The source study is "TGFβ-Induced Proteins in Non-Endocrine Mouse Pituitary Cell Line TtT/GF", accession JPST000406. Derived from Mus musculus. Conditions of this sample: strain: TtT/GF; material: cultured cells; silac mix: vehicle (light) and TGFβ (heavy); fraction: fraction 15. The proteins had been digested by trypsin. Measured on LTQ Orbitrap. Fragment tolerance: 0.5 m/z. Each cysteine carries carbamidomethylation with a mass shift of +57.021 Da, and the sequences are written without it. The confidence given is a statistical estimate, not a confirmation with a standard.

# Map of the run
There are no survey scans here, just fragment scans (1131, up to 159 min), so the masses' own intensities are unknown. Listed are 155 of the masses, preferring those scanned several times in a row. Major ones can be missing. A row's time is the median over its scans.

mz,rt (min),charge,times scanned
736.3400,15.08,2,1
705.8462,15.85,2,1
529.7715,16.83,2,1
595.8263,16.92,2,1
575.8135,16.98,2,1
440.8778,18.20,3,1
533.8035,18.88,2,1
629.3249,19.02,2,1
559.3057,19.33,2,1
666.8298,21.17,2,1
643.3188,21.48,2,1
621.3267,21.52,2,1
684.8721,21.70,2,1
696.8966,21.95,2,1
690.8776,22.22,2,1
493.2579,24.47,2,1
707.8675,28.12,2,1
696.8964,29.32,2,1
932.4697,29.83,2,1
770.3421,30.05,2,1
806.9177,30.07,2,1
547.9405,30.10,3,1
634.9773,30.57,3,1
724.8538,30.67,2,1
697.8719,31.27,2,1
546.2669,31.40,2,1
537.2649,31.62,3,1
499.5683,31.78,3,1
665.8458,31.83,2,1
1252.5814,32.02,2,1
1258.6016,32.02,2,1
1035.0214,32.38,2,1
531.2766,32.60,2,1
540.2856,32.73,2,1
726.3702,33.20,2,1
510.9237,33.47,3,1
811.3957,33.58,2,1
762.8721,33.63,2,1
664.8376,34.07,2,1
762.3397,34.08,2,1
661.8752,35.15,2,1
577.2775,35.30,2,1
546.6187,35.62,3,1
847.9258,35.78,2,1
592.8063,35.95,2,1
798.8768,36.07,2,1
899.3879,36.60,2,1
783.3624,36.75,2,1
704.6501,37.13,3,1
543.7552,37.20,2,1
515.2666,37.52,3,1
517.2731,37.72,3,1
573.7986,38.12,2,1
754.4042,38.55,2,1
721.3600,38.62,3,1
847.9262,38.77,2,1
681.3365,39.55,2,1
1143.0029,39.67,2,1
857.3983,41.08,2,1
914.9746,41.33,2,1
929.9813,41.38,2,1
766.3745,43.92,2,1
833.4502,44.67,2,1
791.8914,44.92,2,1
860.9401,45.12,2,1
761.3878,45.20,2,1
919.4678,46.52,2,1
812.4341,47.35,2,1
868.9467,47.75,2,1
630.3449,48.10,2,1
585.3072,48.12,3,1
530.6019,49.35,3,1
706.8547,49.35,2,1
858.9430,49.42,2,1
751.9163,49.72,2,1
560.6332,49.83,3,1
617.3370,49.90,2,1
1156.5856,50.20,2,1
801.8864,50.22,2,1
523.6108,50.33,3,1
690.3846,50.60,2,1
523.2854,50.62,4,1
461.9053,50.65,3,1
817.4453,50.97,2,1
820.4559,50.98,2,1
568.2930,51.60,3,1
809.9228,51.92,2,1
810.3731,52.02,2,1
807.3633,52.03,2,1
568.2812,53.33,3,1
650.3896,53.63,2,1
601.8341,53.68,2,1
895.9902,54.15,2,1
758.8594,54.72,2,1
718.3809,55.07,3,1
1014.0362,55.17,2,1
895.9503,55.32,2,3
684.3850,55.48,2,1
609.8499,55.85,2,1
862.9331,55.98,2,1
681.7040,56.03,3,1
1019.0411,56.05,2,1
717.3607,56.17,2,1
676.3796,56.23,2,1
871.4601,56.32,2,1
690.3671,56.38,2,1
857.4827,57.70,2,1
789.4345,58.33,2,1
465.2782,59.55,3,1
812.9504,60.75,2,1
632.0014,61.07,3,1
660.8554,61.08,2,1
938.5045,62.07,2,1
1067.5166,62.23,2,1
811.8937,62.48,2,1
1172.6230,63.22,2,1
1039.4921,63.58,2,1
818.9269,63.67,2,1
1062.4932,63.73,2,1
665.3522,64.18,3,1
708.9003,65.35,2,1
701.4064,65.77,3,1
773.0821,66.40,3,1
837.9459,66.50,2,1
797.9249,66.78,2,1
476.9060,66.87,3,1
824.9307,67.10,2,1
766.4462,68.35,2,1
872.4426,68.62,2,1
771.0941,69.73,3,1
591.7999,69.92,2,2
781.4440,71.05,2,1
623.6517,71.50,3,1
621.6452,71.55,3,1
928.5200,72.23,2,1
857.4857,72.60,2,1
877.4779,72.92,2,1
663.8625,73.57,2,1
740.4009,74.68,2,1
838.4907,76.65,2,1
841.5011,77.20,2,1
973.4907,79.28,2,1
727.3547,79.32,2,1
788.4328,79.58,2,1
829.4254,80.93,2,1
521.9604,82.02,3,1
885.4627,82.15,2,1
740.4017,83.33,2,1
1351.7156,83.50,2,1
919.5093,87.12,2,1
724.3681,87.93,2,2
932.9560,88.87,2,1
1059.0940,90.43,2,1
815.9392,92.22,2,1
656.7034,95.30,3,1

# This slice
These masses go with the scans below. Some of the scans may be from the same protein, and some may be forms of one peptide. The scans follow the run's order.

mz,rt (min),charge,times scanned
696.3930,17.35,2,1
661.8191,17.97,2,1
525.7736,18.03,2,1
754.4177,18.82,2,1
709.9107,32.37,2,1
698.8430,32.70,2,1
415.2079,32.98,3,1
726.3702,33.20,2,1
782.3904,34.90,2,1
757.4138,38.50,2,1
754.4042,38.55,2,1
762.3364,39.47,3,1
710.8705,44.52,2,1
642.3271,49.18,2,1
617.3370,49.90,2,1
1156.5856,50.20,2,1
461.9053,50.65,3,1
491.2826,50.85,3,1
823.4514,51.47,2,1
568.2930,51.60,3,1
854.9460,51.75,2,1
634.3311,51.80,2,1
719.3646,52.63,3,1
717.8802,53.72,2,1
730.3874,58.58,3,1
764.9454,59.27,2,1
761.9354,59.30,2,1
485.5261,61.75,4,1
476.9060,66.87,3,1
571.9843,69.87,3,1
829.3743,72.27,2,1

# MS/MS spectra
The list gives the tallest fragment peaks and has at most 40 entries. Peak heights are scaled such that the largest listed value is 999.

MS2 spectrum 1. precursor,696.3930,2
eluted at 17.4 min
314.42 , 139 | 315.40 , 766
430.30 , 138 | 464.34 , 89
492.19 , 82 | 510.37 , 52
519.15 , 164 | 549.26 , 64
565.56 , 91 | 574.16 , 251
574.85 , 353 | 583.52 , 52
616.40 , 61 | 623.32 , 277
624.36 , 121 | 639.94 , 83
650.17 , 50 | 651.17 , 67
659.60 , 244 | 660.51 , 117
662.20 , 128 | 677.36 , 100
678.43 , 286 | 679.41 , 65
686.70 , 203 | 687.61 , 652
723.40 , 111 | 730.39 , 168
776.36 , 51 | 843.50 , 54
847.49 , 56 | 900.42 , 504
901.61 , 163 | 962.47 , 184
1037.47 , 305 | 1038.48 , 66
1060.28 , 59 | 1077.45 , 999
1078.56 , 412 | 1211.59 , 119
Proposed sequence: LLQHGINADDK[Label:13C(6)]R[Label:13C(6)]
Confidence: near certain, 99%
From: Importin-9 (Ipo9, Q91YE6)
Assigned peaks:
m/z 1077.45: b10
m/z 315.40: y2
m/z 687.61: parent-H2O^2
m/z 900.42: y8
m/z 1078.56: b10+i
m/z 1037.47: y9
m/z 962.47: b9
m/z 730.39: y6
m/z 519.15: y9^2
m/z 901.61: y8+i
m/z 430.30: y3
m/z 662.20: b6
m/z 1211.59: b11
m/z 464.34: a4
m/z 639.94: y11^2
m/z 492.19: b4
m/z 1038.48: y9+i
m/z 549.26: b5
m/z 616.40: y5
m/z 847.49: b8
m/z 843.50: y7
m/z 583.52: y10^2
m/z 510.37: y9-H2O^2
m/z 776.36: b7

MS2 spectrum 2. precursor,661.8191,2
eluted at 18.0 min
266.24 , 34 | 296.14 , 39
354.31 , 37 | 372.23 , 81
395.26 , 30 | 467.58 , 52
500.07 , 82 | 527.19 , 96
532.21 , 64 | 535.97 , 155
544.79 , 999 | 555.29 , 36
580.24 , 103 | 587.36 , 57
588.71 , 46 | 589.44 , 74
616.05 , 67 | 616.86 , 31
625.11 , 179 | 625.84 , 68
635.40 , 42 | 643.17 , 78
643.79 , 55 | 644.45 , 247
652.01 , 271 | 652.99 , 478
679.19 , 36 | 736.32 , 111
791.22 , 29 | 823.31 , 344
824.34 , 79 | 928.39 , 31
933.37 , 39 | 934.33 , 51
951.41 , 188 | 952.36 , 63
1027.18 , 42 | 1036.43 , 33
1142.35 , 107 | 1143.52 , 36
Proposed sequence: YAHQSGFHVDR[Label:13C(6)]
Confidence: near certain, 99%
From: Isoleucine--tRNA ligase, cytoplasmic (Iars1, Q8BU30)
Assigned peaks:
m/z 544.79: y9^2
m/z 652.99: parent-H2O^2
m/z 823.31: y7
m/z 644.45: b6
m/z 951.41: y8
m/z 535.97: y9-H2O^2
m/z 736.32: y6
m/z 1142.35: b10
m/z 580.24: y10^2
m/z 500.07: b4
m/z 372.23: b3
m/z 824.34: y7+i
m/z 532.21: y4
m/z 952.36: y8+i
m/z 587.36: b5
m/z 934.33: y8-NH3
m/z 296.14: y2
m/z 933.37: y8-H2O
m/z 1143.52: b10+i
m/z 679.19: y5
m/z 928.39: b8
m/z 395.26: y3
m/z 791.22: b7

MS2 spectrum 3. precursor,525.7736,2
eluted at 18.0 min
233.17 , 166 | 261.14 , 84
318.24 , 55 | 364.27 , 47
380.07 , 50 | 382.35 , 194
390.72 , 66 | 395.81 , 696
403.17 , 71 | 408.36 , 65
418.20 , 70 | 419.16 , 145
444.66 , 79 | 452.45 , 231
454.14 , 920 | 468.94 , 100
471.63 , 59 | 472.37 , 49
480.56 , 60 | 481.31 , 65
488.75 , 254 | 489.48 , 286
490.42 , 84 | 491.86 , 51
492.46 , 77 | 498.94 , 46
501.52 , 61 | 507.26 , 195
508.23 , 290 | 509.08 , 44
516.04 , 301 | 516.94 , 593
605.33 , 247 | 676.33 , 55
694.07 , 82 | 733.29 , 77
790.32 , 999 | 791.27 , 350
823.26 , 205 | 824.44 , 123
Proposed sequence: FIGGAADTHR[Label:13C(6)]
Confidence: near certain, 99%
From: Glutaredoxin-2, mitochondrial (Glrx2, Q923X4)
Assigned peaks:
m/z 790.32: y8
m/z 395.81: y8^2
m/z 516.94: parent-H2O^2
m/z 791.27: y8+i
m/z 605.33: y5
m/z 452.45: y9^2
m/z 233.17: a2
m/z 419.16: y3
m/z 261.14: b2
m/z 418.20: a5
m/z 676.33: y6

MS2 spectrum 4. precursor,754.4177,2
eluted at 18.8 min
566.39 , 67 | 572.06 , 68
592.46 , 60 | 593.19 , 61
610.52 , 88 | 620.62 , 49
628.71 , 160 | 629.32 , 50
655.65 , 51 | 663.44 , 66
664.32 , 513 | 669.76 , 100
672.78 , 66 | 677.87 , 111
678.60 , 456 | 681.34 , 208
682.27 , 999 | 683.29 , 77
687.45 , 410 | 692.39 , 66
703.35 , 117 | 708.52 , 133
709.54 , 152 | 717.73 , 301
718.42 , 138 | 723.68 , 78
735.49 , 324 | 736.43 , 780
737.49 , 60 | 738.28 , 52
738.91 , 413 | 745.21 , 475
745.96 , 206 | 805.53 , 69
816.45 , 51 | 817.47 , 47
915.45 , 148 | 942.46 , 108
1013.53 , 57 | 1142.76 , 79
Proposed sequence: K[Label:13C(6)]TQNDVLHAENVK[Label:13C(6)]
Confidence: near certain, 99%
From: Radixin (Rdx, P26043)
Assigned peaks:
m/z 745.21: parent-H2O^2
m/z 678.60: b12^2 or y12-H2O^2
m/z 687.45: y12^2
m/z 915.45: y8
m/z 703.35: y6
m/z 942.46: b8
m/z 1142.76: b10
m/z 805.53: b7
m/z 566.39: y5
m/z 692.39: b6
m/z 593.19: b5
m/z 816.45: y7

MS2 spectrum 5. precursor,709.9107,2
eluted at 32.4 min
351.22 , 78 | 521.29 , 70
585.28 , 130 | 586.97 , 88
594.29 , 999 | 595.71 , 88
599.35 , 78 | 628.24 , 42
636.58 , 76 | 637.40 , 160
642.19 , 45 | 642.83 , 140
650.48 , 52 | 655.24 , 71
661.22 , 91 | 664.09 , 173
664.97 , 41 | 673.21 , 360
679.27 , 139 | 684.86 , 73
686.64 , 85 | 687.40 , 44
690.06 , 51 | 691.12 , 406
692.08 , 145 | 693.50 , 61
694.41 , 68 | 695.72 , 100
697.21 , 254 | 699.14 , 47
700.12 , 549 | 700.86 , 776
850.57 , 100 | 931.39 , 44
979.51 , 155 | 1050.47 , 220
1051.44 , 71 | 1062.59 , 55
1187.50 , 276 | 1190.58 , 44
Proposed sequence: K[Label:13C(6)]PHAESLELQVR[Label:13C(6)]
Confidence: near certain, 99%
From: Extended synaptotagmin-1 (Esyt1, Q3U7R1)
Assigned peaks:
m/z 594.29: y10^2
m/z 700.86: parent-H2O^2
m/z 1187.50: y10
m/z 1050.47: y9
m/z 979.51: y8
m/z 642.83: y11^2
m/z 585.28: y10-H2O^2
m/z 850.57: y7
m/z 351.22: b3-H2O
m/z 1051.44: y9+i
m/z 521.29: y4
m/z 650.48: y5
m/z 628.24: a6

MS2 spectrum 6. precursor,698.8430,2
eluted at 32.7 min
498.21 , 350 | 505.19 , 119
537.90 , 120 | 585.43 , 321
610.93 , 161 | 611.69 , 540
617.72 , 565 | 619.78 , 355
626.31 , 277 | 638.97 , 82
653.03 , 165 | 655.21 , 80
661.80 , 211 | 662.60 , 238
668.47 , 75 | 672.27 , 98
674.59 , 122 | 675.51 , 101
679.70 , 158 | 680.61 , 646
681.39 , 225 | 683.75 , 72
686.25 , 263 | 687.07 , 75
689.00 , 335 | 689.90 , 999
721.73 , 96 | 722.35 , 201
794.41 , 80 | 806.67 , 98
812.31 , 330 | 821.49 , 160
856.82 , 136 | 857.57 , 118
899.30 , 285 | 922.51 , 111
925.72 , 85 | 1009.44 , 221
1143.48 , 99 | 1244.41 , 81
Proposed sequence: SANDSTVHSPFTK[Label:13C(6)]
Confidence: near certain, 99%
From: Ubiquitin-associated protein 2-like (Ubap2l, Q80X50)
Assigned peaks:
m/z 689.90: parent-H2O^2
m/z 619.78: y11^2
m/z 498.21: y4
m/z 812.31: b8
m/z 585.43: y5
m/z 899.30: b9
m/z 1009.44: y9
m/z 722.35: y6
m/z 821.49: y7
m/z 505.19: y9^2
m/z 922.51: y8
m/z 1143.48: b11
m/z 1244.41: b12
m/z 655.21: y12^2
m/z 794.41: b8-H2O

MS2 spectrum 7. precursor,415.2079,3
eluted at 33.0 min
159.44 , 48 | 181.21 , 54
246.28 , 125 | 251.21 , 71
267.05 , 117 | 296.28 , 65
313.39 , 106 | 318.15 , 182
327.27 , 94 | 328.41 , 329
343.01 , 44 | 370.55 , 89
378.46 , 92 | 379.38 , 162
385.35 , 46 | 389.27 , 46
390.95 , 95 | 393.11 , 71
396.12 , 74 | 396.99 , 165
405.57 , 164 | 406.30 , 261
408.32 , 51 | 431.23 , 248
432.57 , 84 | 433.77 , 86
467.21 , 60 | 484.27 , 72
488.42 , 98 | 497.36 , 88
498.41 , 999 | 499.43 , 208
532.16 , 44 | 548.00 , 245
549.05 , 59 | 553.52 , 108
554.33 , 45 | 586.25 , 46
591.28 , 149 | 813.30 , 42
Proposed sequence: HLESWCIHR[Label:13C(6)]
Confidence: near certain, 99%
From: NADH dehydrogenase [ubiquinone] 1 beta subcomplex subunit 9 (Ndufb9, Q9CQJ8)
Assigned peaks:
m/z 431.23: y3
m/z 318.15: y2
m/z 591.28: y4
m/z 488.42: y7-H2O^2
m/z 327.27: b5^2
m/z 497.36: y7^2
m/z 432.57: y6^2
m/z 251.21: b2
m/z 296.28: y4^2
m/z 467.21: b4
m/z 181.21: y1
m/z 389.27: y5^2
m/z 532.16: b8^2
m/z 813.30: b6

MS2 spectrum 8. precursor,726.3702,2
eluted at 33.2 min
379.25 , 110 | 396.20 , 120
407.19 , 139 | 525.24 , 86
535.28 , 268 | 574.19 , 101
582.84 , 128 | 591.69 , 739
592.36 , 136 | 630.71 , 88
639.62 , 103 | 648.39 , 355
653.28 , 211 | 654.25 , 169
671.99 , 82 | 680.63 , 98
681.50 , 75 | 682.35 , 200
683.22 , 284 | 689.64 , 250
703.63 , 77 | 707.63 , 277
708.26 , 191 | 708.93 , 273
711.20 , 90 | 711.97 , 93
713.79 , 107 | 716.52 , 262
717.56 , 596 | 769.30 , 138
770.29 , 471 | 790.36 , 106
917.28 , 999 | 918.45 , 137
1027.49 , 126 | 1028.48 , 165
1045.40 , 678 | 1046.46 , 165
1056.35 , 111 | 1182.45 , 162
Proposed sequence: GVLHQFSGTETNR[Label:13C(6)]
Confidence: near certain, 99%
From: Adenylate kinase 4, mitochondrial (Ak4, Q9WUR9)
Assigned peaks:
m/z 917.28: y8
m/z 591.69: y10^2
m/z 1045.40: y9
m/z 717.56: parent-H2O^2
m/z 770.29: y7
m/z 648.39: y11^2
m/z 683.22: y6
m/z 535.28: b5
m/z 682.35: b6
m/z 1028.48: a10 or y9-NH3
m/z 1046.46: y9+i
m/z 1182.45: y10
m/z 407.19: b4
m/z 769.30: b7
m/z 918.45: y8+i
m/z 396.20: y3
m/z 1056.35: b10
m/z 525.24: y4

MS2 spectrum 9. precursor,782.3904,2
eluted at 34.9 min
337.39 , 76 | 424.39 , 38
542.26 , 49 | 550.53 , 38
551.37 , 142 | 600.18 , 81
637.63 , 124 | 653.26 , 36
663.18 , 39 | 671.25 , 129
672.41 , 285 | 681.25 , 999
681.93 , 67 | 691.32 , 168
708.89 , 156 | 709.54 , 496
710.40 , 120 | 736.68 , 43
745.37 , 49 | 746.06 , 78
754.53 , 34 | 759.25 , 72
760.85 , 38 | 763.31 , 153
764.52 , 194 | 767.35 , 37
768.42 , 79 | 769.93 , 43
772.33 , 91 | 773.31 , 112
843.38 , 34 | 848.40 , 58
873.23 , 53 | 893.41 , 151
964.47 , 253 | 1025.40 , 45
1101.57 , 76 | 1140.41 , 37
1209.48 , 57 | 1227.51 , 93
Proposed sequence: SDPYHATTGPLSPSK[Label:13C(6)]
Confidence: near certain, 99%
From: Gap junction alpha-1 protein (Gja1, P23242)
Assigned peaks:
m/z 681.25: y13^2
m/z 672.41: y13-H2O^2
m/z 964.47: y10
m/z 691.32: y7
m/z 893.41: y9
m/z 551.37: y11^2
m/z 671.25: b6
m/z 773.31: parent-H2O^2
m/z 1227.51: b12
m/z 772.33: b7
m/z 600.18: b5
m/z 1101.57: y11
m/z 1209.48: b12-H2O
m/z 873.23: b8
m/z 542.26: y11-H2O^2
m/z 424.39: y4
m/z 1140.41: b11
m/z 653.26: b6-H2O

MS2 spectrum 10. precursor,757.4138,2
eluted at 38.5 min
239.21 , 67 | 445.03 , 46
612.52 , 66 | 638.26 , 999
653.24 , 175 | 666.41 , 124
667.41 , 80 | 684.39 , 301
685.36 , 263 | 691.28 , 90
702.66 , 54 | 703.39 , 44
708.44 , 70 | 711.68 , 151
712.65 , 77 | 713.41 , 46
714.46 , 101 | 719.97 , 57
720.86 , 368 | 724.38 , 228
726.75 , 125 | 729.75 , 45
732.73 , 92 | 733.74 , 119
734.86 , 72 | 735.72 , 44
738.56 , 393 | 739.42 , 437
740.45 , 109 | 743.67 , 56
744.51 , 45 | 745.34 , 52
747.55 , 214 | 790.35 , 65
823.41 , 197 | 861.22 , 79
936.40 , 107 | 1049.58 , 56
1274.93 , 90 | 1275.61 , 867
Proposed sequence: THPELLVAHAYTR[Label:13C(6)]
Confidence: near certain, 99%
From: Heme oxygenase 1 (Hmox1, P14901)
Assigned peaks:
m/z 638.26: y11^2
m/z 1275.61: y11
m/z 724.38: y6
m/z 823.41: y7
m/z 653.24: y5
m/z 936.40: y8
m/z 691.28: b6
m/z 239.21: b2
m/z 790.35: b7
m/z 1049.58: y9
m/z 445.03: y3

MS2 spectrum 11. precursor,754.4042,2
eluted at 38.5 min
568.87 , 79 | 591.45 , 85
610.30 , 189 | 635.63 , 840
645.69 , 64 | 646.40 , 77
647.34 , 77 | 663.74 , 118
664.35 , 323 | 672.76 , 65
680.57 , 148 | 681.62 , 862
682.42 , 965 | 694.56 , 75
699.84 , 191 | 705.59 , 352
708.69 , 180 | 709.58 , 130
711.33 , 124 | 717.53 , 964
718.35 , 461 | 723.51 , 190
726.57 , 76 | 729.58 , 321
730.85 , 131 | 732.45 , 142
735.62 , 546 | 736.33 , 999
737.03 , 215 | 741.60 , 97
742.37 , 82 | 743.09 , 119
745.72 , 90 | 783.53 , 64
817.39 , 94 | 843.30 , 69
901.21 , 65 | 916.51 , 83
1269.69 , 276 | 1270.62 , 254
Compared with scan 10, this peptide measures about 6.02 Da lighter. Moved by the same mass, divided by the ion's charge: scan 10's y6 to 718.35, y7 to 817.39, y11 to 1269.69, y11^2 to 635.63.
Proposed sequence: THPELLVAHAYTR
Confidence: very likely, 90%
From: Heme oxygenase 1 (Hmox1, P14901)
Assigned peaks:
m/z 635.63: y11^2
m/z 718.35: y6
m/z 1269.69: y11
m/z 1270.62: y11+i
m/z 817.39: y7
m/z 745.72: parent-H2O^2
m/z 843.30: b8-H2O

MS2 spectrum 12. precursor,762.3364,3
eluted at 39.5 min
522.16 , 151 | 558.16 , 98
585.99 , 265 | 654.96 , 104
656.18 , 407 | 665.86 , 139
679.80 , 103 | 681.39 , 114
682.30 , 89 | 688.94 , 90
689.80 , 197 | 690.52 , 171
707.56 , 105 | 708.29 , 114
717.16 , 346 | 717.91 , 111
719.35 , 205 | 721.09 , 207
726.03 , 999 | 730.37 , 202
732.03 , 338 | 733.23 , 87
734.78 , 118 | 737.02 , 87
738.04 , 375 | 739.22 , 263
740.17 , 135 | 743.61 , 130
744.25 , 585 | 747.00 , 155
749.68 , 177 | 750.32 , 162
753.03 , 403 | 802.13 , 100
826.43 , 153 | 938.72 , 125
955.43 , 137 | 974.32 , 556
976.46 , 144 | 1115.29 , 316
Proposed sequence: GYIGTHCGQPVCESGCLNGGR[Label:13C(6)]
Confidence: very likely, 90%
From: Fibrillin-1 (Fbn1, Q61554)
Assigned peaks:
m/z 974.32: b9
m/z 656.18: y12^2
m/z 1115.29: y10
m/z 585.99: b11^2
m/z 730.37: b13^2
m/z 826.43: y8
m/z 522.16: y5
m/z 976.46: y18^2
m/z 665.86: b12^2
m/z 955.43: y9
m/z 938.72: b17^2 or y17-H2O^2
m/z 802.13: b15^2
m/z 558.16: y10^2

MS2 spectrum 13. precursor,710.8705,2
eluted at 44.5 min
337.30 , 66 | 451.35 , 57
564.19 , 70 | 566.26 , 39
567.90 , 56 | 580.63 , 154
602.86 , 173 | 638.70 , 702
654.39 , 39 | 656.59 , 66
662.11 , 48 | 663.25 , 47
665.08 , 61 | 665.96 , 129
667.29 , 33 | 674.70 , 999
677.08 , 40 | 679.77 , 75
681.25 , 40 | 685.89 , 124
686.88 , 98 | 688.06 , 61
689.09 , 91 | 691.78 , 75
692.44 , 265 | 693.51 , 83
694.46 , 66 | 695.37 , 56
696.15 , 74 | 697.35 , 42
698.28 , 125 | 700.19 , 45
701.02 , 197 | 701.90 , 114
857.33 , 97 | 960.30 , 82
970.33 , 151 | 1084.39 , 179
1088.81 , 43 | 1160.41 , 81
Proposed sequence: LFAECHVINPSK[Label:13C(6)]
Confidence: near certain, 99%
From: E3 ubiquitin-protein ligase ARIH1 (Arih1, Q9Z1K5)
Assigned peaks:
m/z 1084.39: b9
m/z 580.63: y10^2
m/z 970.33: b8
m/z 857.33: b7
m/z 960.30: y8
m/z 1160.41: y10
m/z 564.19: y5
m/z 654.39: y11^2

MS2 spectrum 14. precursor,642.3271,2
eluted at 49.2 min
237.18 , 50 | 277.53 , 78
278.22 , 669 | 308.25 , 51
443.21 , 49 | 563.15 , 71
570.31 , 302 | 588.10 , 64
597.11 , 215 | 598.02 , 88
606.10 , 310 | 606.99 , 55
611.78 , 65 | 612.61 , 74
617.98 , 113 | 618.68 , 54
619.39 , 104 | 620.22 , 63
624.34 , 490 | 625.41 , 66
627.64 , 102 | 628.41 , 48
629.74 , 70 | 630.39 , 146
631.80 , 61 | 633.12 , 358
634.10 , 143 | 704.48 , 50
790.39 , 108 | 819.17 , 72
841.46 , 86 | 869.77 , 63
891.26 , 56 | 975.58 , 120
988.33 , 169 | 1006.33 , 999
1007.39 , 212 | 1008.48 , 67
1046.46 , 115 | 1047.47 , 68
Proposed sequence: ASHFFTVTDPR[Label:13C(6)]
Confidence: near certain, 99%
From: Sideroflexin-1 (Sfxn1, Q99JR1)
Assigned peaks:
m/z 1006.33: b9
m/z 278.22: y2
m/z 633.12: parent-H2O^2
m/z 1007.39: b9+i
m/z 988.33: y8 or b9-H2O
m/z 790.39: b7
m/z 841.46: y7
m/z 443.21: b4

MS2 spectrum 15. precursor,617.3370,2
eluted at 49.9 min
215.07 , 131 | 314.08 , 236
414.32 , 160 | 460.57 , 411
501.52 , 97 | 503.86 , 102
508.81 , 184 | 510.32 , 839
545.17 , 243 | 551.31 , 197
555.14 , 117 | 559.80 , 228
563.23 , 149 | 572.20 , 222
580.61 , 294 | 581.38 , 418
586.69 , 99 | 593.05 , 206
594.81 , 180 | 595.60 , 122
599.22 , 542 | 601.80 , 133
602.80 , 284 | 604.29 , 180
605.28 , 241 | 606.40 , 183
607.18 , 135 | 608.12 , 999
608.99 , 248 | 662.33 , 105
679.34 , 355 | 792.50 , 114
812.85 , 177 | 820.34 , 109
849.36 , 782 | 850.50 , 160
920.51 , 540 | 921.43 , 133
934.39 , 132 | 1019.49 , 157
Proposed sequence: DVVAGIQHNFK[Label:13C(6)]
Confidence: near certain, 99%
From: 5'-nucleotidase domain-containing protein 1 (Nt5dc1, Q8C5P5)
Assigned peaks:
m/z 608.12: parent-H2O^2
m/z 510.32: y9^2
m/z 849.36: y7
m/z 920.51: y8
m/z 460.57: y8^2
m/z 679.34: y5
m/z 314.08: b3
m/z 559.80: y10^2
m/z 551.31: y4
m/z 414.32: y3
m/z 850.50: y7+i
m/z 1019.49: y9
m/z 921.43: y8+i
m/z 934.39: b9
m/z 215.07: b2
m/z 792.50: y6
m/z 820.34: b8
m/z 662.33: y5-NH3

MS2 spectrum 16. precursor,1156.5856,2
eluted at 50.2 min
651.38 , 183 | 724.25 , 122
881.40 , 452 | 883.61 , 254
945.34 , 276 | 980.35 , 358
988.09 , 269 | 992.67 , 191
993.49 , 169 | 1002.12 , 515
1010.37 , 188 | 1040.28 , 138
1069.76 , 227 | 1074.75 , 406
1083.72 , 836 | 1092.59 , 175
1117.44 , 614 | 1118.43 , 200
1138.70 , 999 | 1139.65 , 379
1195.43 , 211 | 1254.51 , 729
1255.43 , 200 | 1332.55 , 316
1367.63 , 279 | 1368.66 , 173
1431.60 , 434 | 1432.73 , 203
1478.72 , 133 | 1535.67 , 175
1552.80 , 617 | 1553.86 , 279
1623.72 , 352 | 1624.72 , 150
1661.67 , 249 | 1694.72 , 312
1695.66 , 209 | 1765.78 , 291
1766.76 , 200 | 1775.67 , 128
Proposed sequence: SSTATVAAAGQIHHVTENGGLYK
Confidence: near certain, 99%
From: Serine palmitoyltransferase 2 (Sptlc2, P97363)
Assigned peaks:
m/z 1083.72: b22^2
m/z 1254.51: y11
m/z 1552.80: y14
m/z 1117.44: y10
m/z 1002.12: b21^2
m/z 881.40: y8
m/z 1431.60: b15
m/z 980.35: y9
m/z 1623.72: y15
m/z 1332.55: b14
m/z 1694.72: y16
m/z 1765.78: y17
m/z 1367.63: y12
m/z 1553.86: y14+i
m/z 945.34: b11
m/z 883.61: y17^2
m/z 1661.67: b17
m/z 1069.76: y21^2
m/z 1195.43: b13
m/z 1695.66: y16+i
m/z 1432.73: b15+i
m/z 1255.43: y11+i
m/z 1766.76: y17+i
m/z 1118.43: y10+i
m/z 651.38: y6
m/z 1535.67: y14-NH3
m/z 1368.66: y12+i
m/z 1624.72: y15+i
m/z 1478.72: y13-NH3
m/z 1775.67: b18

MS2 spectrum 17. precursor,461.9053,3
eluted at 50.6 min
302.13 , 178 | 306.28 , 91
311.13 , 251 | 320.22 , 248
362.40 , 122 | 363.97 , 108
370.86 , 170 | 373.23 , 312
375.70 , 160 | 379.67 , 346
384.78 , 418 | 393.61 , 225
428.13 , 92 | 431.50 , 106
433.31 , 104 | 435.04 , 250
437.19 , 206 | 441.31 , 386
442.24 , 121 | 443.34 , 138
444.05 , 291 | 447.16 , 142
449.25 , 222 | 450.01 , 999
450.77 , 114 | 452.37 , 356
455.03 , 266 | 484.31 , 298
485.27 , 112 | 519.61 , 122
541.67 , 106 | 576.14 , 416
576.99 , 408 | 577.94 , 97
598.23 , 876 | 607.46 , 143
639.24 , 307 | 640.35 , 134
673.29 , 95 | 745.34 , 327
Proposed sequence: GIHETTFNSIMK[Label:13C(6)]
Confidence: likely, 70%
From: Actin, cytoplasmic 2 (Actg1, P63260) (or a close relative), if the peptide is right
Assigned peaks:
m/z 598.23: y5
m/z 384.78: b7-H2O^2
m/z 745.34: y6
m/z 373.23: y6^2
m/z 639.24: b6
m/z 484.31: y4
m/z 311.13: b6-H2O^2
m/z 320.22: b6^2
m/z 393.61: b7^2
m/z 437.19: b4
m/z 607.46: y10^2 or b11-H2O^2
m/z 640.35: b6+i
m/z 485.27: y4+i

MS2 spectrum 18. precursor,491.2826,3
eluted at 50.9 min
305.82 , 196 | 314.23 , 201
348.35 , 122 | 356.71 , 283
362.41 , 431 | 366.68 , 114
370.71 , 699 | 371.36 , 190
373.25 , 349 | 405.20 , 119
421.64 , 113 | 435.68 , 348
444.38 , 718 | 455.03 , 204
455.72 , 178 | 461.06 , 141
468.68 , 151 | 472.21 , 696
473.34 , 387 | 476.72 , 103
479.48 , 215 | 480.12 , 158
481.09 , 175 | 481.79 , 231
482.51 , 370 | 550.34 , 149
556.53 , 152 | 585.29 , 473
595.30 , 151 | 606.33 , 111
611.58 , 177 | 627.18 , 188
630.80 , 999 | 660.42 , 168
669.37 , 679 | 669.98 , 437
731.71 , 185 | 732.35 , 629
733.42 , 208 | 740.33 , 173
Proposed sequence: K[Label:13C(6)]PEHELFLVYGK[Label:13C(6)]
Confidence: near certain, 99%
From: Prolow-density lipoprotein receptor-related protein 1 (Lrp1, Q91ZX7)
Assigned peaks:
m/z 444.38: b7^2
m/z 370.71: b6^2
m/z 472.21: y4
m/z 669.37: y11^2
m/z 732.35: y6
m/z 585.29: y5
m/z 373.25: y3
m/z 733.42: y6+i
m/z 314.23: b5^2
m/z 627.18: b5
m/z 740.33: b6
m/z 660.42: b11^2 or y11-H2O^2
m/z 556.53: y9^2
m/z 550.34: b9^2
m/z 366.68: y6^2

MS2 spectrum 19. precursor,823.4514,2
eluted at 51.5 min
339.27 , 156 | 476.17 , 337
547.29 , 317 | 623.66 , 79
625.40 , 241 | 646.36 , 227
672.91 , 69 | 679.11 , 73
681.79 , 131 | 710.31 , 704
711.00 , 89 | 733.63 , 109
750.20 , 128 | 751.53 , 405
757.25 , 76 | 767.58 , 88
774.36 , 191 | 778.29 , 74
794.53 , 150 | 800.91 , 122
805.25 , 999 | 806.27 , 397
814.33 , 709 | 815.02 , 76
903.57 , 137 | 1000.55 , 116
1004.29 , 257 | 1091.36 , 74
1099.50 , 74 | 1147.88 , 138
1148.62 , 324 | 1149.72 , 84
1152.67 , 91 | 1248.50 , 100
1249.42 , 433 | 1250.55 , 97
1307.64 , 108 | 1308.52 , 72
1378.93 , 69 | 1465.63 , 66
Proposed sequence: LLGLTGSTEQVAHASR[Label:13C(6)]
Confidence: near certain, 99%
From: Protein SCO2 homolog, mitochondrial (Sco2, Q8VCL2)
Assigned peaks:
m/z 814.33: parent-H2O^2
m/z 710.31: y14^2
m/z 1249.42: y12
m/z 476.17: y4
m/z 1148.62: y11
m/z 547.29: y5
m/z 1004.29: y9
m/z 625.40: y12^2 or b7-NH3
m/z 646.36: y6
m/z 774.36: y7
m/z 339.27: y3
m/z 903.57: y8
m/z 681.79: y13^2
m/z 1000.55: b10
m/z 733.63: b15^2
m/z 1307.64: b13
m/z 1250.55: y12+i
m/z 1152.67: b12-H2O
m/z 1149.72: y11+i
m/z 757.25: y7-NH3
m/z 1099.50: b11
m/z 1091.36: y10
m/z 1308.52: b13+i
m/z 672.91: y13-H2O^2
m/z 1378.93: b14
m/z 1465.63: b15

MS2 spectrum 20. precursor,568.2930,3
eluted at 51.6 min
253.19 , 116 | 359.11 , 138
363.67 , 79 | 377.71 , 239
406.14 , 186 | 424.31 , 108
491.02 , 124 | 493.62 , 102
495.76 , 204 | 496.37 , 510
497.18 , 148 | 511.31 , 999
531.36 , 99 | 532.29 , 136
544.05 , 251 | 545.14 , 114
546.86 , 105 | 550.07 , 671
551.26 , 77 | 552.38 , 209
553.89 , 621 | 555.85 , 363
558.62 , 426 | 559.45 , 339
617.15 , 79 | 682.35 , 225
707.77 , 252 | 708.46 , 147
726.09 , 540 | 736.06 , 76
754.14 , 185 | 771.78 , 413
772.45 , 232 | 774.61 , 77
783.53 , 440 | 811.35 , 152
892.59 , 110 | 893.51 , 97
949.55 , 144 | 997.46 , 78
Proposed sequence: HDGYGSHGPLLPLPSR
Confidence: very likely, 90%
From: Heterogeneous nuclear ribonucleoprotein L-like (Hnrnpll, Q921F4)
Assigned peaks:
m/z 511.31: b10^2
m/z 726.09: y14^2
m/z 783.53: y15^2
m/z 558.62: b11-H2O^2
m/z 544.05: y10^2
m/z 377.71: b7^2
m/z 682.35: y6
m/z 406.14: b8^2
m/z 754.14: b7
m/z 811.35: b8
m/z 949.55: y9
m/z 359.11: y3
m/z 892.59: y8
m/z 617.15: b6

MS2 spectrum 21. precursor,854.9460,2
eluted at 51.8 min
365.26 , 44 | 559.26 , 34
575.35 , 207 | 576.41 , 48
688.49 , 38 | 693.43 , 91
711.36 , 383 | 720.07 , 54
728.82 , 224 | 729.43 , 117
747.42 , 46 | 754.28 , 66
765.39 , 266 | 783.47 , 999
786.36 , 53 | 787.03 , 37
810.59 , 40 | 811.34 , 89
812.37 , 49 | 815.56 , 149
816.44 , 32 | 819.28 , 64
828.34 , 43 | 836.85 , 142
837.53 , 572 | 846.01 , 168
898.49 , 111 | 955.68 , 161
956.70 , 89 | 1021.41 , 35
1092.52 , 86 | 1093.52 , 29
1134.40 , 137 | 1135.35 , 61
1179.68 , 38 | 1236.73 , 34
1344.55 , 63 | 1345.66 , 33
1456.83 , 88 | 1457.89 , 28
Against scan 20, this peptide measures about 6.02 Da heavier. The peaks in common include scan 20's b7 and b8. Moved by the same mass, divided by the ion's charge: that scan's y3 to 365.26, y6 to 688.49, y8 to 898.49, y9 to 955.68, y14^2 to 728.82.
Proposed sequence: HDGYGSHGPLLPLPSR[Label:13C(6)]
Confidence: near certain, 99%
From: Heterogeneous nuclear ribonucleoprotein L-like (Hnrnpll, Q921F4)
Assigned peaks:
m/z 783.47: y7-H2O
m/z 728.82: y14^2
m/z 575.35: y5
m/z 846.01: parent-H2O^2
m/z 955.68: y9
m/z 1134.40: b11
m/z 898.49: y8
m/z 956.70: y9+i
m/z 811.34: b8
m/z 1456.83: y14
m/z 1092.52: y10
m/z 754.28: b7
m/z 1344.55: b13
m/z 1135.35: b11+i
m/z 720.07: y14-H2O^2
m/z 786.36: y15^2
m/z 812.37: b8+i
m/z 576.41: y5+i
m/z 365.26: y3
m/z 688.49: y6
m/z 1179.68: y11
m/z 1021.41: b10
m/z 1236.73: y12
m/z 1345.66: b13+i
m/z 1093.52: y10+i
m/z 1457.89: y14+i

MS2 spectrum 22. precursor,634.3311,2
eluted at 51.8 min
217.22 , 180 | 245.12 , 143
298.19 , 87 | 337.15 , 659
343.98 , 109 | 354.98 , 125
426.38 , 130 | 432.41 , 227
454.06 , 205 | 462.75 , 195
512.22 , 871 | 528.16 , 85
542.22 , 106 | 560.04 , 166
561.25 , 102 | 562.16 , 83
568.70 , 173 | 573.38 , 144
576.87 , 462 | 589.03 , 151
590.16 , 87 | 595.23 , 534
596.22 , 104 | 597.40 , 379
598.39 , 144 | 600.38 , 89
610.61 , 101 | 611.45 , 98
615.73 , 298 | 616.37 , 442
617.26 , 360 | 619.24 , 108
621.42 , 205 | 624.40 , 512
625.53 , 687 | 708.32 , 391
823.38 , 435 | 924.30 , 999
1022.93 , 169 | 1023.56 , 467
Proposed sequence: MIVTDIYNHR[Label:13C(6)]
Confidence: near certain, 99%
From: Ubiquitin carboxyl-terminal hydrolase 15 (Usp15, Q8R5H1)
Assigned peaks:
m/z 924.30: y7
m/z 512.22: y8^2
m/z 625.53: parent-H2O^2
m/z 595.23: y4
m/z 1023.56: y8
m/z 823.38: y6
m/z 708.32: y5
m/z 432.41: y3
m/z 462.75: y7^2
m/z 217.22: a2
m/z 568.70: y9^2
m/z 560.04: b5 or y9-H2O^2
m/z 245.12: b2
m/z 354.98: y5^2
m/z 343.98: b3
m/z 542.22: b5-H2O
m/z 596.22: y4+i

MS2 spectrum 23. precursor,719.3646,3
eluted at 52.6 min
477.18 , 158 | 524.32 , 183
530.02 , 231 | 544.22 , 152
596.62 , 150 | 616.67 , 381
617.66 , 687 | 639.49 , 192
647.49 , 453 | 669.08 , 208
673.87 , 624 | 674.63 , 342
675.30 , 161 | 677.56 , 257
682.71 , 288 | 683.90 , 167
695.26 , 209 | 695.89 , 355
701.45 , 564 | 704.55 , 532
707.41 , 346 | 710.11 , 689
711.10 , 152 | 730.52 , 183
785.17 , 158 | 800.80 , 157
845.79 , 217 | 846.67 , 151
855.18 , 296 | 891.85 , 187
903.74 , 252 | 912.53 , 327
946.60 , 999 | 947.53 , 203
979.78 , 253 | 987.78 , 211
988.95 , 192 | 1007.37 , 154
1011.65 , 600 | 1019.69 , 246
Proposed sequence: K[Label:13C(6)]PTDGASSSNCVTDISHLVR[Label:13C(6)]
Confidence: very likely, 90%
From: Nuclear autoantigenic sperm protein (Nasp, Q99MD9)
Assigned peaks:
m/z 946.60: y8
m/z 617.66: y5
m/z 1011.65: y19^2
m/z 912.53: y17^2
m/z 855.18: y16^2
m/z 979.78: b19-H2O^2
m/z 845.79: y7
m/z 947.53: y8+i
m/z 730.52: y6
m/z 846.67: y7+i

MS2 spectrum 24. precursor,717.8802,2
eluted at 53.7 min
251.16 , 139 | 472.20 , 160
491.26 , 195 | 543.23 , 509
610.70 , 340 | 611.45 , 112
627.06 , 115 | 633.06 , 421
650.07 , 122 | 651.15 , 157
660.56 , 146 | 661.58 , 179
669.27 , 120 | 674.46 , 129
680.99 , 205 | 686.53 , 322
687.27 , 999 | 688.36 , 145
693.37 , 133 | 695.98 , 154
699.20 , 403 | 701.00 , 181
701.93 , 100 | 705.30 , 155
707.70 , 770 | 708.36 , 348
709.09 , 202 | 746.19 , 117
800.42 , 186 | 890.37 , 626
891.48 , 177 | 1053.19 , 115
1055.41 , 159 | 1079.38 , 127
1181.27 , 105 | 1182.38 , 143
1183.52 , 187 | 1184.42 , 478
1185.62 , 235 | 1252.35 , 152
Proposed sequence: IHEACMLALGSVK[Label:13C(6)]
Confidence: near certain, 99%
From: Importin-9 (Ipo9, Q91YE6)
Assigned peaks:
m/z 1184.42: y11
m/z 709.09: parent-H2O^2
m/z 491.26: y5-H2O
m/z 1183.52: b11
m/z 661.58: y12^2
m/z 1055.41: y10
m/z 251.16: b2
m/z 693.37: y7

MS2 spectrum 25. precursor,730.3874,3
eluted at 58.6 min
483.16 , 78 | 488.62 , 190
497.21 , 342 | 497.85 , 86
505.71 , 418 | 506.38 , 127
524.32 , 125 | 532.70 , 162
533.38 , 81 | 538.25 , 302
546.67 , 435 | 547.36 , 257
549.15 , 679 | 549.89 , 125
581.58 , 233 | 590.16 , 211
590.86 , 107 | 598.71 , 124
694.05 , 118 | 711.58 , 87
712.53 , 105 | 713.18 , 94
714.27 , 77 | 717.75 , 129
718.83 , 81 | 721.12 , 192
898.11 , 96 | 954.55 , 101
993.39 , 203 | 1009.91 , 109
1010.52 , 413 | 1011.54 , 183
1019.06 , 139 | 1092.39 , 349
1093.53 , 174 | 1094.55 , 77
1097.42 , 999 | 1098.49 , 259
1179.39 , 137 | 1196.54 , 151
Proposed sequence: LGHVVMGNNAVSPYQQVIEK[Label:13C(6)]
Confidence: very likely, 90%
From: Eukaryotic translation initiation factor 3 subunit E (Eif3e, P60229)
Assigned peaks:
m/z 1097.42: y9
m/z 549.15: y9^2
m/z 546.67: b11^2
m/z 505.71: y8^2
m/z 1010.52: y8
m/z 1092.39: b11
m/z 497.21: b10^2
m/z 1098.49: y9+i
m/z 993.39: b10
m/z 1011.54: y8+i
m/z 1093.53: b11+i
m/z 1196.54: y10
m/z 1019.06: b19^2
m/z 1179.39: b12
m/z 598.71: y10^2
m/z 1009.91: y18^2 or b19-H2O^2
m/z 954.55: b18^2
m/z 898.11: b17^2

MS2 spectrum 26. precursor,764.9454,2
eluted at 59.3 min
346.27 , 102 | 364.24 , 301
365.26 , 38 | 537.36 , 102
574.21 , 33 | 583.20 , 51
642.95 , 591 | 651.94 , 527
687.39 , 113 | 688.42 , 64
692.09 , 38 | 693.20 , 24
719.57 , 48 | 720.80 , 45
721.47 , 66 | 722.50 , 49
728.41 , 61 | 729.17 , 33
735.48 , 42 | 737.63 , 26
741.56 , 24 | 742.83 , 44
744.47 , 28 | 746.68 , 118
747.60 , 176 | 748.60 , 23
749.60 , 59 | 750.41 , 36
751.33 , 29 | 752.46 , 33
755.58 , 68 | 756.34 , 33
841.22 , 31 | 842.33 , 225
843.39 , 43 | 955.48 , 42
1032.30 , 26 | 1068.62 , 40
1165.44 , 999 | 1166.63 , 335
Proposed sequence: LLHPIIPEQSTFK[Label:13C(6)]
Confidence: near certain, 99%
From: Protein SGT1 homolog (Sugt1, Q9CX34)
Assigned peaks:
m/z 1165.44: y10
m/z 642.95: y11-H2O^2
m/z 651.94: y11^2
m/z 1166.63: y10+i
m/z 364.24: b3
m/z 842.33: y7
m/z 687.39: b6
m/z 346.27: b3-H2O
m/z 688.42: b6+i
m/z 728.41: y6-NH3
m/z 843.39: y7+i
m/z 955.48: y8
m/z 1068.62: y9
m/z 365.26: b3+i

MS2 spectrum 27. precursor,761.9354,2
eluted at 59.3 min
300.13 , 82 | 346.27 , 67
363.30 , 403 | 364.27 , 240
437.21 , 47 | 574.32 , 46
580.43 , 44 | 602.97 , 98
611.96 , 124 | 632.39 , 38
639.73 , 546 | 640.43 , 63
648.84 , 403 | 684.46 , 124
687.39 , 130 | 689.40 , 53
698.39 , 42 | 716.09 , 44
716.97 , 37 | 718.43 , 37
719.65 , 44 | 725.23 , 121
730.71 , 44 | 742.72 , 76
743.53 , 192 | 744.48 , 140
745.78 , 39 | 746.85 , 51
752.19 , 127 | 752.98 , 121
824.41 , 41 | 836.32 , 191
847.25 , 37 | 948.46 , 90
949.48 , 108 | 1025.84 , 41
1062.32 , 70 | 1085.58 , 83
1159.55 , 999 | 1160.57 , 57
Relative to scan 26, this peptide measures about 6.02 Da lighter. Recurring here: that scan's b6. Shifted by that mass, divided by the ion's charge: that scan's y7 to 836.32, y8 to 949.48, y10 to 1159.55, y11^2 to 648.84.
Proposed sequence: LLHPIIPEQSTFK
Confidence: very likely, 90%
From: Protein SGT1 homolog (Sugt1, Q9CX34)
Assigned peaks:
m/z 1159.55: y10
m/z 639.73: y11-H2O^2
m/z 648.84: y11^2
m/z 836.32: y7
m/z 687.39: b6
m/z 949.48: y8
m/z 346.27: b3-H2O
m/z 1160.57: y10+i
m/z 574.32: b5
m/z 580.43: y10^2

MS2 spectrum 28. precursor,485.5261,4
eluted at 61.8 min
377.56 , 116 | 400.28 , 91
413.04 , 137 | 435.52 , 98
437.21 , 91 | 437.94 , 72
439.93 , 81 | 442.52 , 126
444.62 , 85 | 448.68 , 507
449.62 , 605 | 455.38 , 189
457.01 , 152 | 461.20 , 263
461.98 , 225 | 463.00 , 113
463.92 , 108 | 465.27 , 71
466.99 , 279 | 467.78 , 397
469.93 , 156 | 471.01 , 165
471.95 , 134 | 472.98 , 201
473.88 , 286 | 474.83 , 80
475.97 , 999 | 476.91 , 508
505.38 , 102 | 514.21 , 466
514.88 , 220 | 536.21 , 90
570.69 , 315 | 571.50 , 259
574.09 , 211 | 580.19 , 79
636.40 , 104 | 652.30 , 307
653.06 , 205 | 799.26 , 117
Proposed sequence: ALHGEQYLELYK[Label:13C(6)]PLPR[Label:13C(6)]
Confidence: long shot, 30%
From: Peroxisomal multifunctional enzyme type 2 (Hsd17b4, P51660), if the peptide is right
Assigned peaks:
m/z 514.21: y8^2
m/z 570.69: y9^2
m/z 652.30: y10^2
m/z 457.01: b8^2
m/z 799.26: b7
m/z 636.40: b6
m/z 400.28: b7^2

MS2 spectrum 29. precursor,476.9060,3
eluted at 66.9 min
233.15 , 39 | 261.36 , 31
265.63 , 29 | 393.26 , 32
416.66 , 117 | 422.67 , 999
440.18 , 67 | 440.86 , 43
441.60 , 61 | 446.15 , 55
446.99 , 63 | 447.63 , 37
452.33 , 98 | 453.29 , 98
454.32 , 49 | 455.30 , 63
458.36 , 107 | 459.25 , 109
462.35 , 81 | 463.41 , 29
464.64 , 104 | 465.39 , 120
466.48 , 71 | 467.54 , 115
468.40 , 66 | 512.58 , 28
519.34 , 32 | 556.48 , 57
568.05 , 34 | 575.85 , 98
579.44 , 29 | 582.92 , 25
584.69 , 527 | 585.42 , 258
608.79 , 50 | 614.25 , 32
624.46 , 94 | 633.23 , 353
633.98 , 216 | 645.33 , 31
Proposed sequence: YPGSTFMDHVLR[Label:13C(6)]
Confidence: near certain, 99%
From: ATP-citrate synthase (Acly, Q91V92)
Assigned peaks:
m/z 422.67: y11^3
m/z 584.69: y10^2
m/z 633.23: y11^2
m/z 575.85: y10-H2O^2
m/z 624.46: y11-H2O^2 or b11^2
m/z 462.35: y7^2
m/z 556.48: y9^2
m/z 233.15: a2
m/z 393.26: y3
m/z 645.33: y5

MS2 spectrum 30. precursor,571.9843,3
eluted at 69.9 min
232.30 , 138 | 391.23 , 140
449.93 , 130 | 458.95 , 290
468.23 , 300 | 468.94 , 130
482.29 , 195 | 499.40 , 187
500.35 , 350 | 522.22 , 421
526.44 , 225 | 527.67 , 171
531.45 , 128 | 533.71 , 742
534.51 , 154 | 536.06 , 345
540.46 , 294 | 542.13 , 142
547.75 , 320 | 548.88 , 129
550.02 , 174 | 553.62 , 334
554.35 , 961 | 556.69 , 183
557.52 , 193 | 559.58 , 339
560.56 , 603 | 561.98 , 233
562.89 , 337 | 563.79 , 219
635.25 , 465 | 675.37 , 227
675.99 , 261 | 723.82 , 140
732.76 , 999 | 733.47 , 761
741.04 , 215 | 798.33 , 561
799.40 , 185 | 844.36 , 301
Proposed sequence: DK[Label:13C(6)]DTLSIHYLMLPR[Label:13C(6)]
Confidence: near certain, 99%
From: Isoleucine--tRNA ligase, cytoplasmic (Iars1, Q8BU30)
Assigned peaks:
m/z 732.76: y12^2
m/z 533.71: y13^3
m/z 798.33: y6
m/z 635.25: y5
m/z 522.22: y4
m/z 468.23: y7^2
m/z 540.46: b9^2
m/z 458.95: b8^2
m/z 675.37: y11^2
m/z 799.40: y6+i
m/z 391.23: y3
m/z 723.82: y12-H2O^2

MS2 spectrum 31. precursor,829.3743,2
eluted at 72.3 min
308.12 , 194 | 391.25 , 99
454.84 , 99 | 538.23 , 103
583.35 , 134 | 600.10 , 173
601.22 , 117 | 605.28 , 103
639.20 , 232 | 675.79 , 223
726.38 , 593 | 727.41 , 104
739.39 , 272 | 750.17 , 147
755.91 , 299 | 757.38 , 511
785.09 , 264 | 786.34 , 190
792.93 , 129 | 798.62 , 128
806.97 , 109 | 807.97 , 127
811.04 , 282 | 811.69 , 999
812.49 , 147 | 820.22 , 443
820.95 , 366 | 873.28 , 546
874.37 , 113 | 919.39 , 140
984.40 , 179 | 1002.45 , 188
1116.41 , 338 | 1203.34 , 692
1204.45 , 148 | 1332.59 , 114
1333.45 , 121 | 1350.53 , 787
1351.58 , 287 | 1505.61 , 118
Proposed sequence: FCFSNEFSTFTHK[Label:13C(6)]
Confidence: near certain, 99%
From: Transmembrane emp24 domain-containing protein 7 (Tmed7, D3YZZ5)
Assigned peaks:
m/z 1350.53: y11
m/z 1203.34: y10
m/z 726.38: y6
m/z 873.28: y7
m/z 820.22: parent-H2O^2
m/z 1116.41: y9
m/z 755.91: y12^2
m/z 1351.58: y11+i
m/z 785.09: b6
m/z 639.20: y5 or b5-NH3
m/z 675.79: y11^2
m/z 308.12: b2
m/z 1002.45: y8
m/z 984.40: y8-H2O
m/z 1204.45: y10+i
m/z 1333.45: y11-NH3
m/z 1505.61: b12
m/z 1332.59: y11-H2O
m/z 874.37: y7+i
m/z 727.41: y6+i
m/z 538.23: y4
m/z 454.84: b3
m/z 391.25: y3

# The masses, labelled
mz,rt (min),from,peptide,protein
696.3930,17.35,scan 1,LLQHGINADDK[Label:13C(6)]R[Label:13C(6)],Ipo9
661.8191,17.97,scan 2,YAHQSGFHVDR[Label:13C(6)],Iars1
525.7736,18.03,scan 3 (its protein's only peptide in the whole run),FIGGAADTHR[Label:13C(6)],Glrx2 (rests on one peptide)
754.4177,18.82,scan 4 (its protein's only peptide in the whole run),K[Label:13C(6)]TQNDVLHAENVK[Label:13C(6)],Rdx (rests on one peptide)
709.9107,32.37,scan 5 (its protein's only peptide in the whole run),K[Label:13C(6)]PHAESLELQVR[Label:13C(6)],Esyt1 (rests on one peptide)
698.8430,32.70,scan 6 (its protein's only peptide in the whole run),SANDSTVHSPFTK[Label:13C(6)],Ubap2l (rests on one peptide)
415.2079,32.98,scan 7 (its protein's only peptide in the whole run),HLESWCIHR[Label:13C(6)],Ndufb9 (rests on one peptide)
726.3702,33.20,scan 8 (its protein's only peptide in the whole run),GVLHQFSGTETNR[Label:13C(6)],Ak4 (rests on one peptide)
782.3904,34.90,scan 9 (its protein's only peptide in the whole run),SDPYHATTGPLSPSK[Label:13C(6)],Gja1 (rests on one peptide)
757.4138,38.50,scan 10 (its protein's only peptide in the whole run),THPELLVAHAYTR[Label:13C(6)],Hmox1 (rests on one peptide)
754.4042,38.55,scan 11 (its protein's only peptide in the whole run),THPELLVAHAYTR,Hmox1 (rests on one peptide)
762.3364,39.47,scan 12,GYIGTHCGQPVCESGCLNGGR[Label:13C(6)],Fbn1
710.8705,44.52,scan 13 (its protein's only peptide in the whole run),LFAECHVINPSK[Label:13C(6)],Arih1 (rests on one peptide)
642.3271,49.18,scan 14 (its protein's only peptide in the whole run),ASHFFTVTDPR[Label:13C(6)],Sfxn1 (rests on one peptide)
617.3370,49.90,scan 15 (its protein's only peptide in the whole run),DVVAGIQHNFK[Label:13C(6)],Nt5dc1 (rests on one peptide)
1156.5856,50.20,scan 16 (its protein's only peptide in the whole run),SSTATVAAAGQIHHVTENGGLYK,Sptlc2 (rests on one peptide)
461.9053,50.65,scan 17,GIHETTFNSIMK[Label:13C(6)] (uncertain),"Actg1 (or a close relative), if the peptide is right"
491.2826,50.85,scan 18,K[Label:13C(6)]PEHELFLVYGK[Label:13C(6)],Lrp1
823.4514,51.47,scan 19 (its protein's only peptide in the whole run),LLGLTGSTEQVAHASR[Label:13C(6)],Sco2 (rests on one peptide)
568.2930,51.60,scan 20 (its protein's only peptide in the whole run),HDGYGSHGPLLPLPSR,Hnrnpll (rests on one peptide)
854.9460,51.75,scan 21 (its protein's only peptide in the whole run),HDGYGSHGPLLPLPSR[Label:13C(6)],Hnrnpll (rests on one peptide)
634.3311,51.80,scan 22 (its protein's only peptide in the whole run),MIVTDIYNHR[Label:13C(6)],Usp15 (rests on one peptide)
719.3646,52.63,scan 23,K[Label:13C(6)]PTDGASSSNCVTDISHLVR[Label:13C(6)],Nasp
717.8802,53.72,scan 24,IHEACMLALGSVK[Label:13C(6)],Ipo9
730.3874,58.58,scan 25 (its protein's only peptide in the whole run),LGHVVMGNNAVSPYQQVIEK[Label:13C(6)],Eif3e (rests on one peptide)
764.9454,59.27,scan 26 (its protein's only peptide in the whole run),LLHPIIPEQSTFK[Label:13C(6)],Sugt1 (rests on one peptide)
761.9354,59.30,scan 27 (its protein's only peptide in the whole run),LLHPIIPEQSTFK,Sugt1 (rests on one peptide)
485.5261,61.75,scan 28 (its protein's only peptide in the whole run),ALHGEQYLELYK[Label:13C(6)]PLPR[Label:13C(6)] (only a guess),"Hsd17b4, if the peptide is right (rests on one peptide)"
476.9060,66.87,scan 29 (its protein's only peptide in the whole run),YPGSTFMDHVLR[Label:13C(6)],Acly (rests on one peptide)
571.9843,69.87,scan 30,DK[Label:13C(6)]DTLSIHYLMLPR[Label:13C(6)],Iars1
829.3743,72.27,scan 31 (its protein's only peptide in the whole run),FCFSNEFSTFTHK[Label:13C(6)],Tmed7 (rests on one peptide)

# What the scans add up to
- Scans 1 and 24: 2 peptides of Importin-9 (Ipo9, Q91YE6). These scans cover residues 446-458 and 866-877 of its 1041 residues.
- Scans 2 and 30: 2 peptides of Isoleucine--tRNA ligase, cytoplasmic (Iars1, Q8BU30). These scans cover residues 71-81 and 795-808 of its 1262 residues.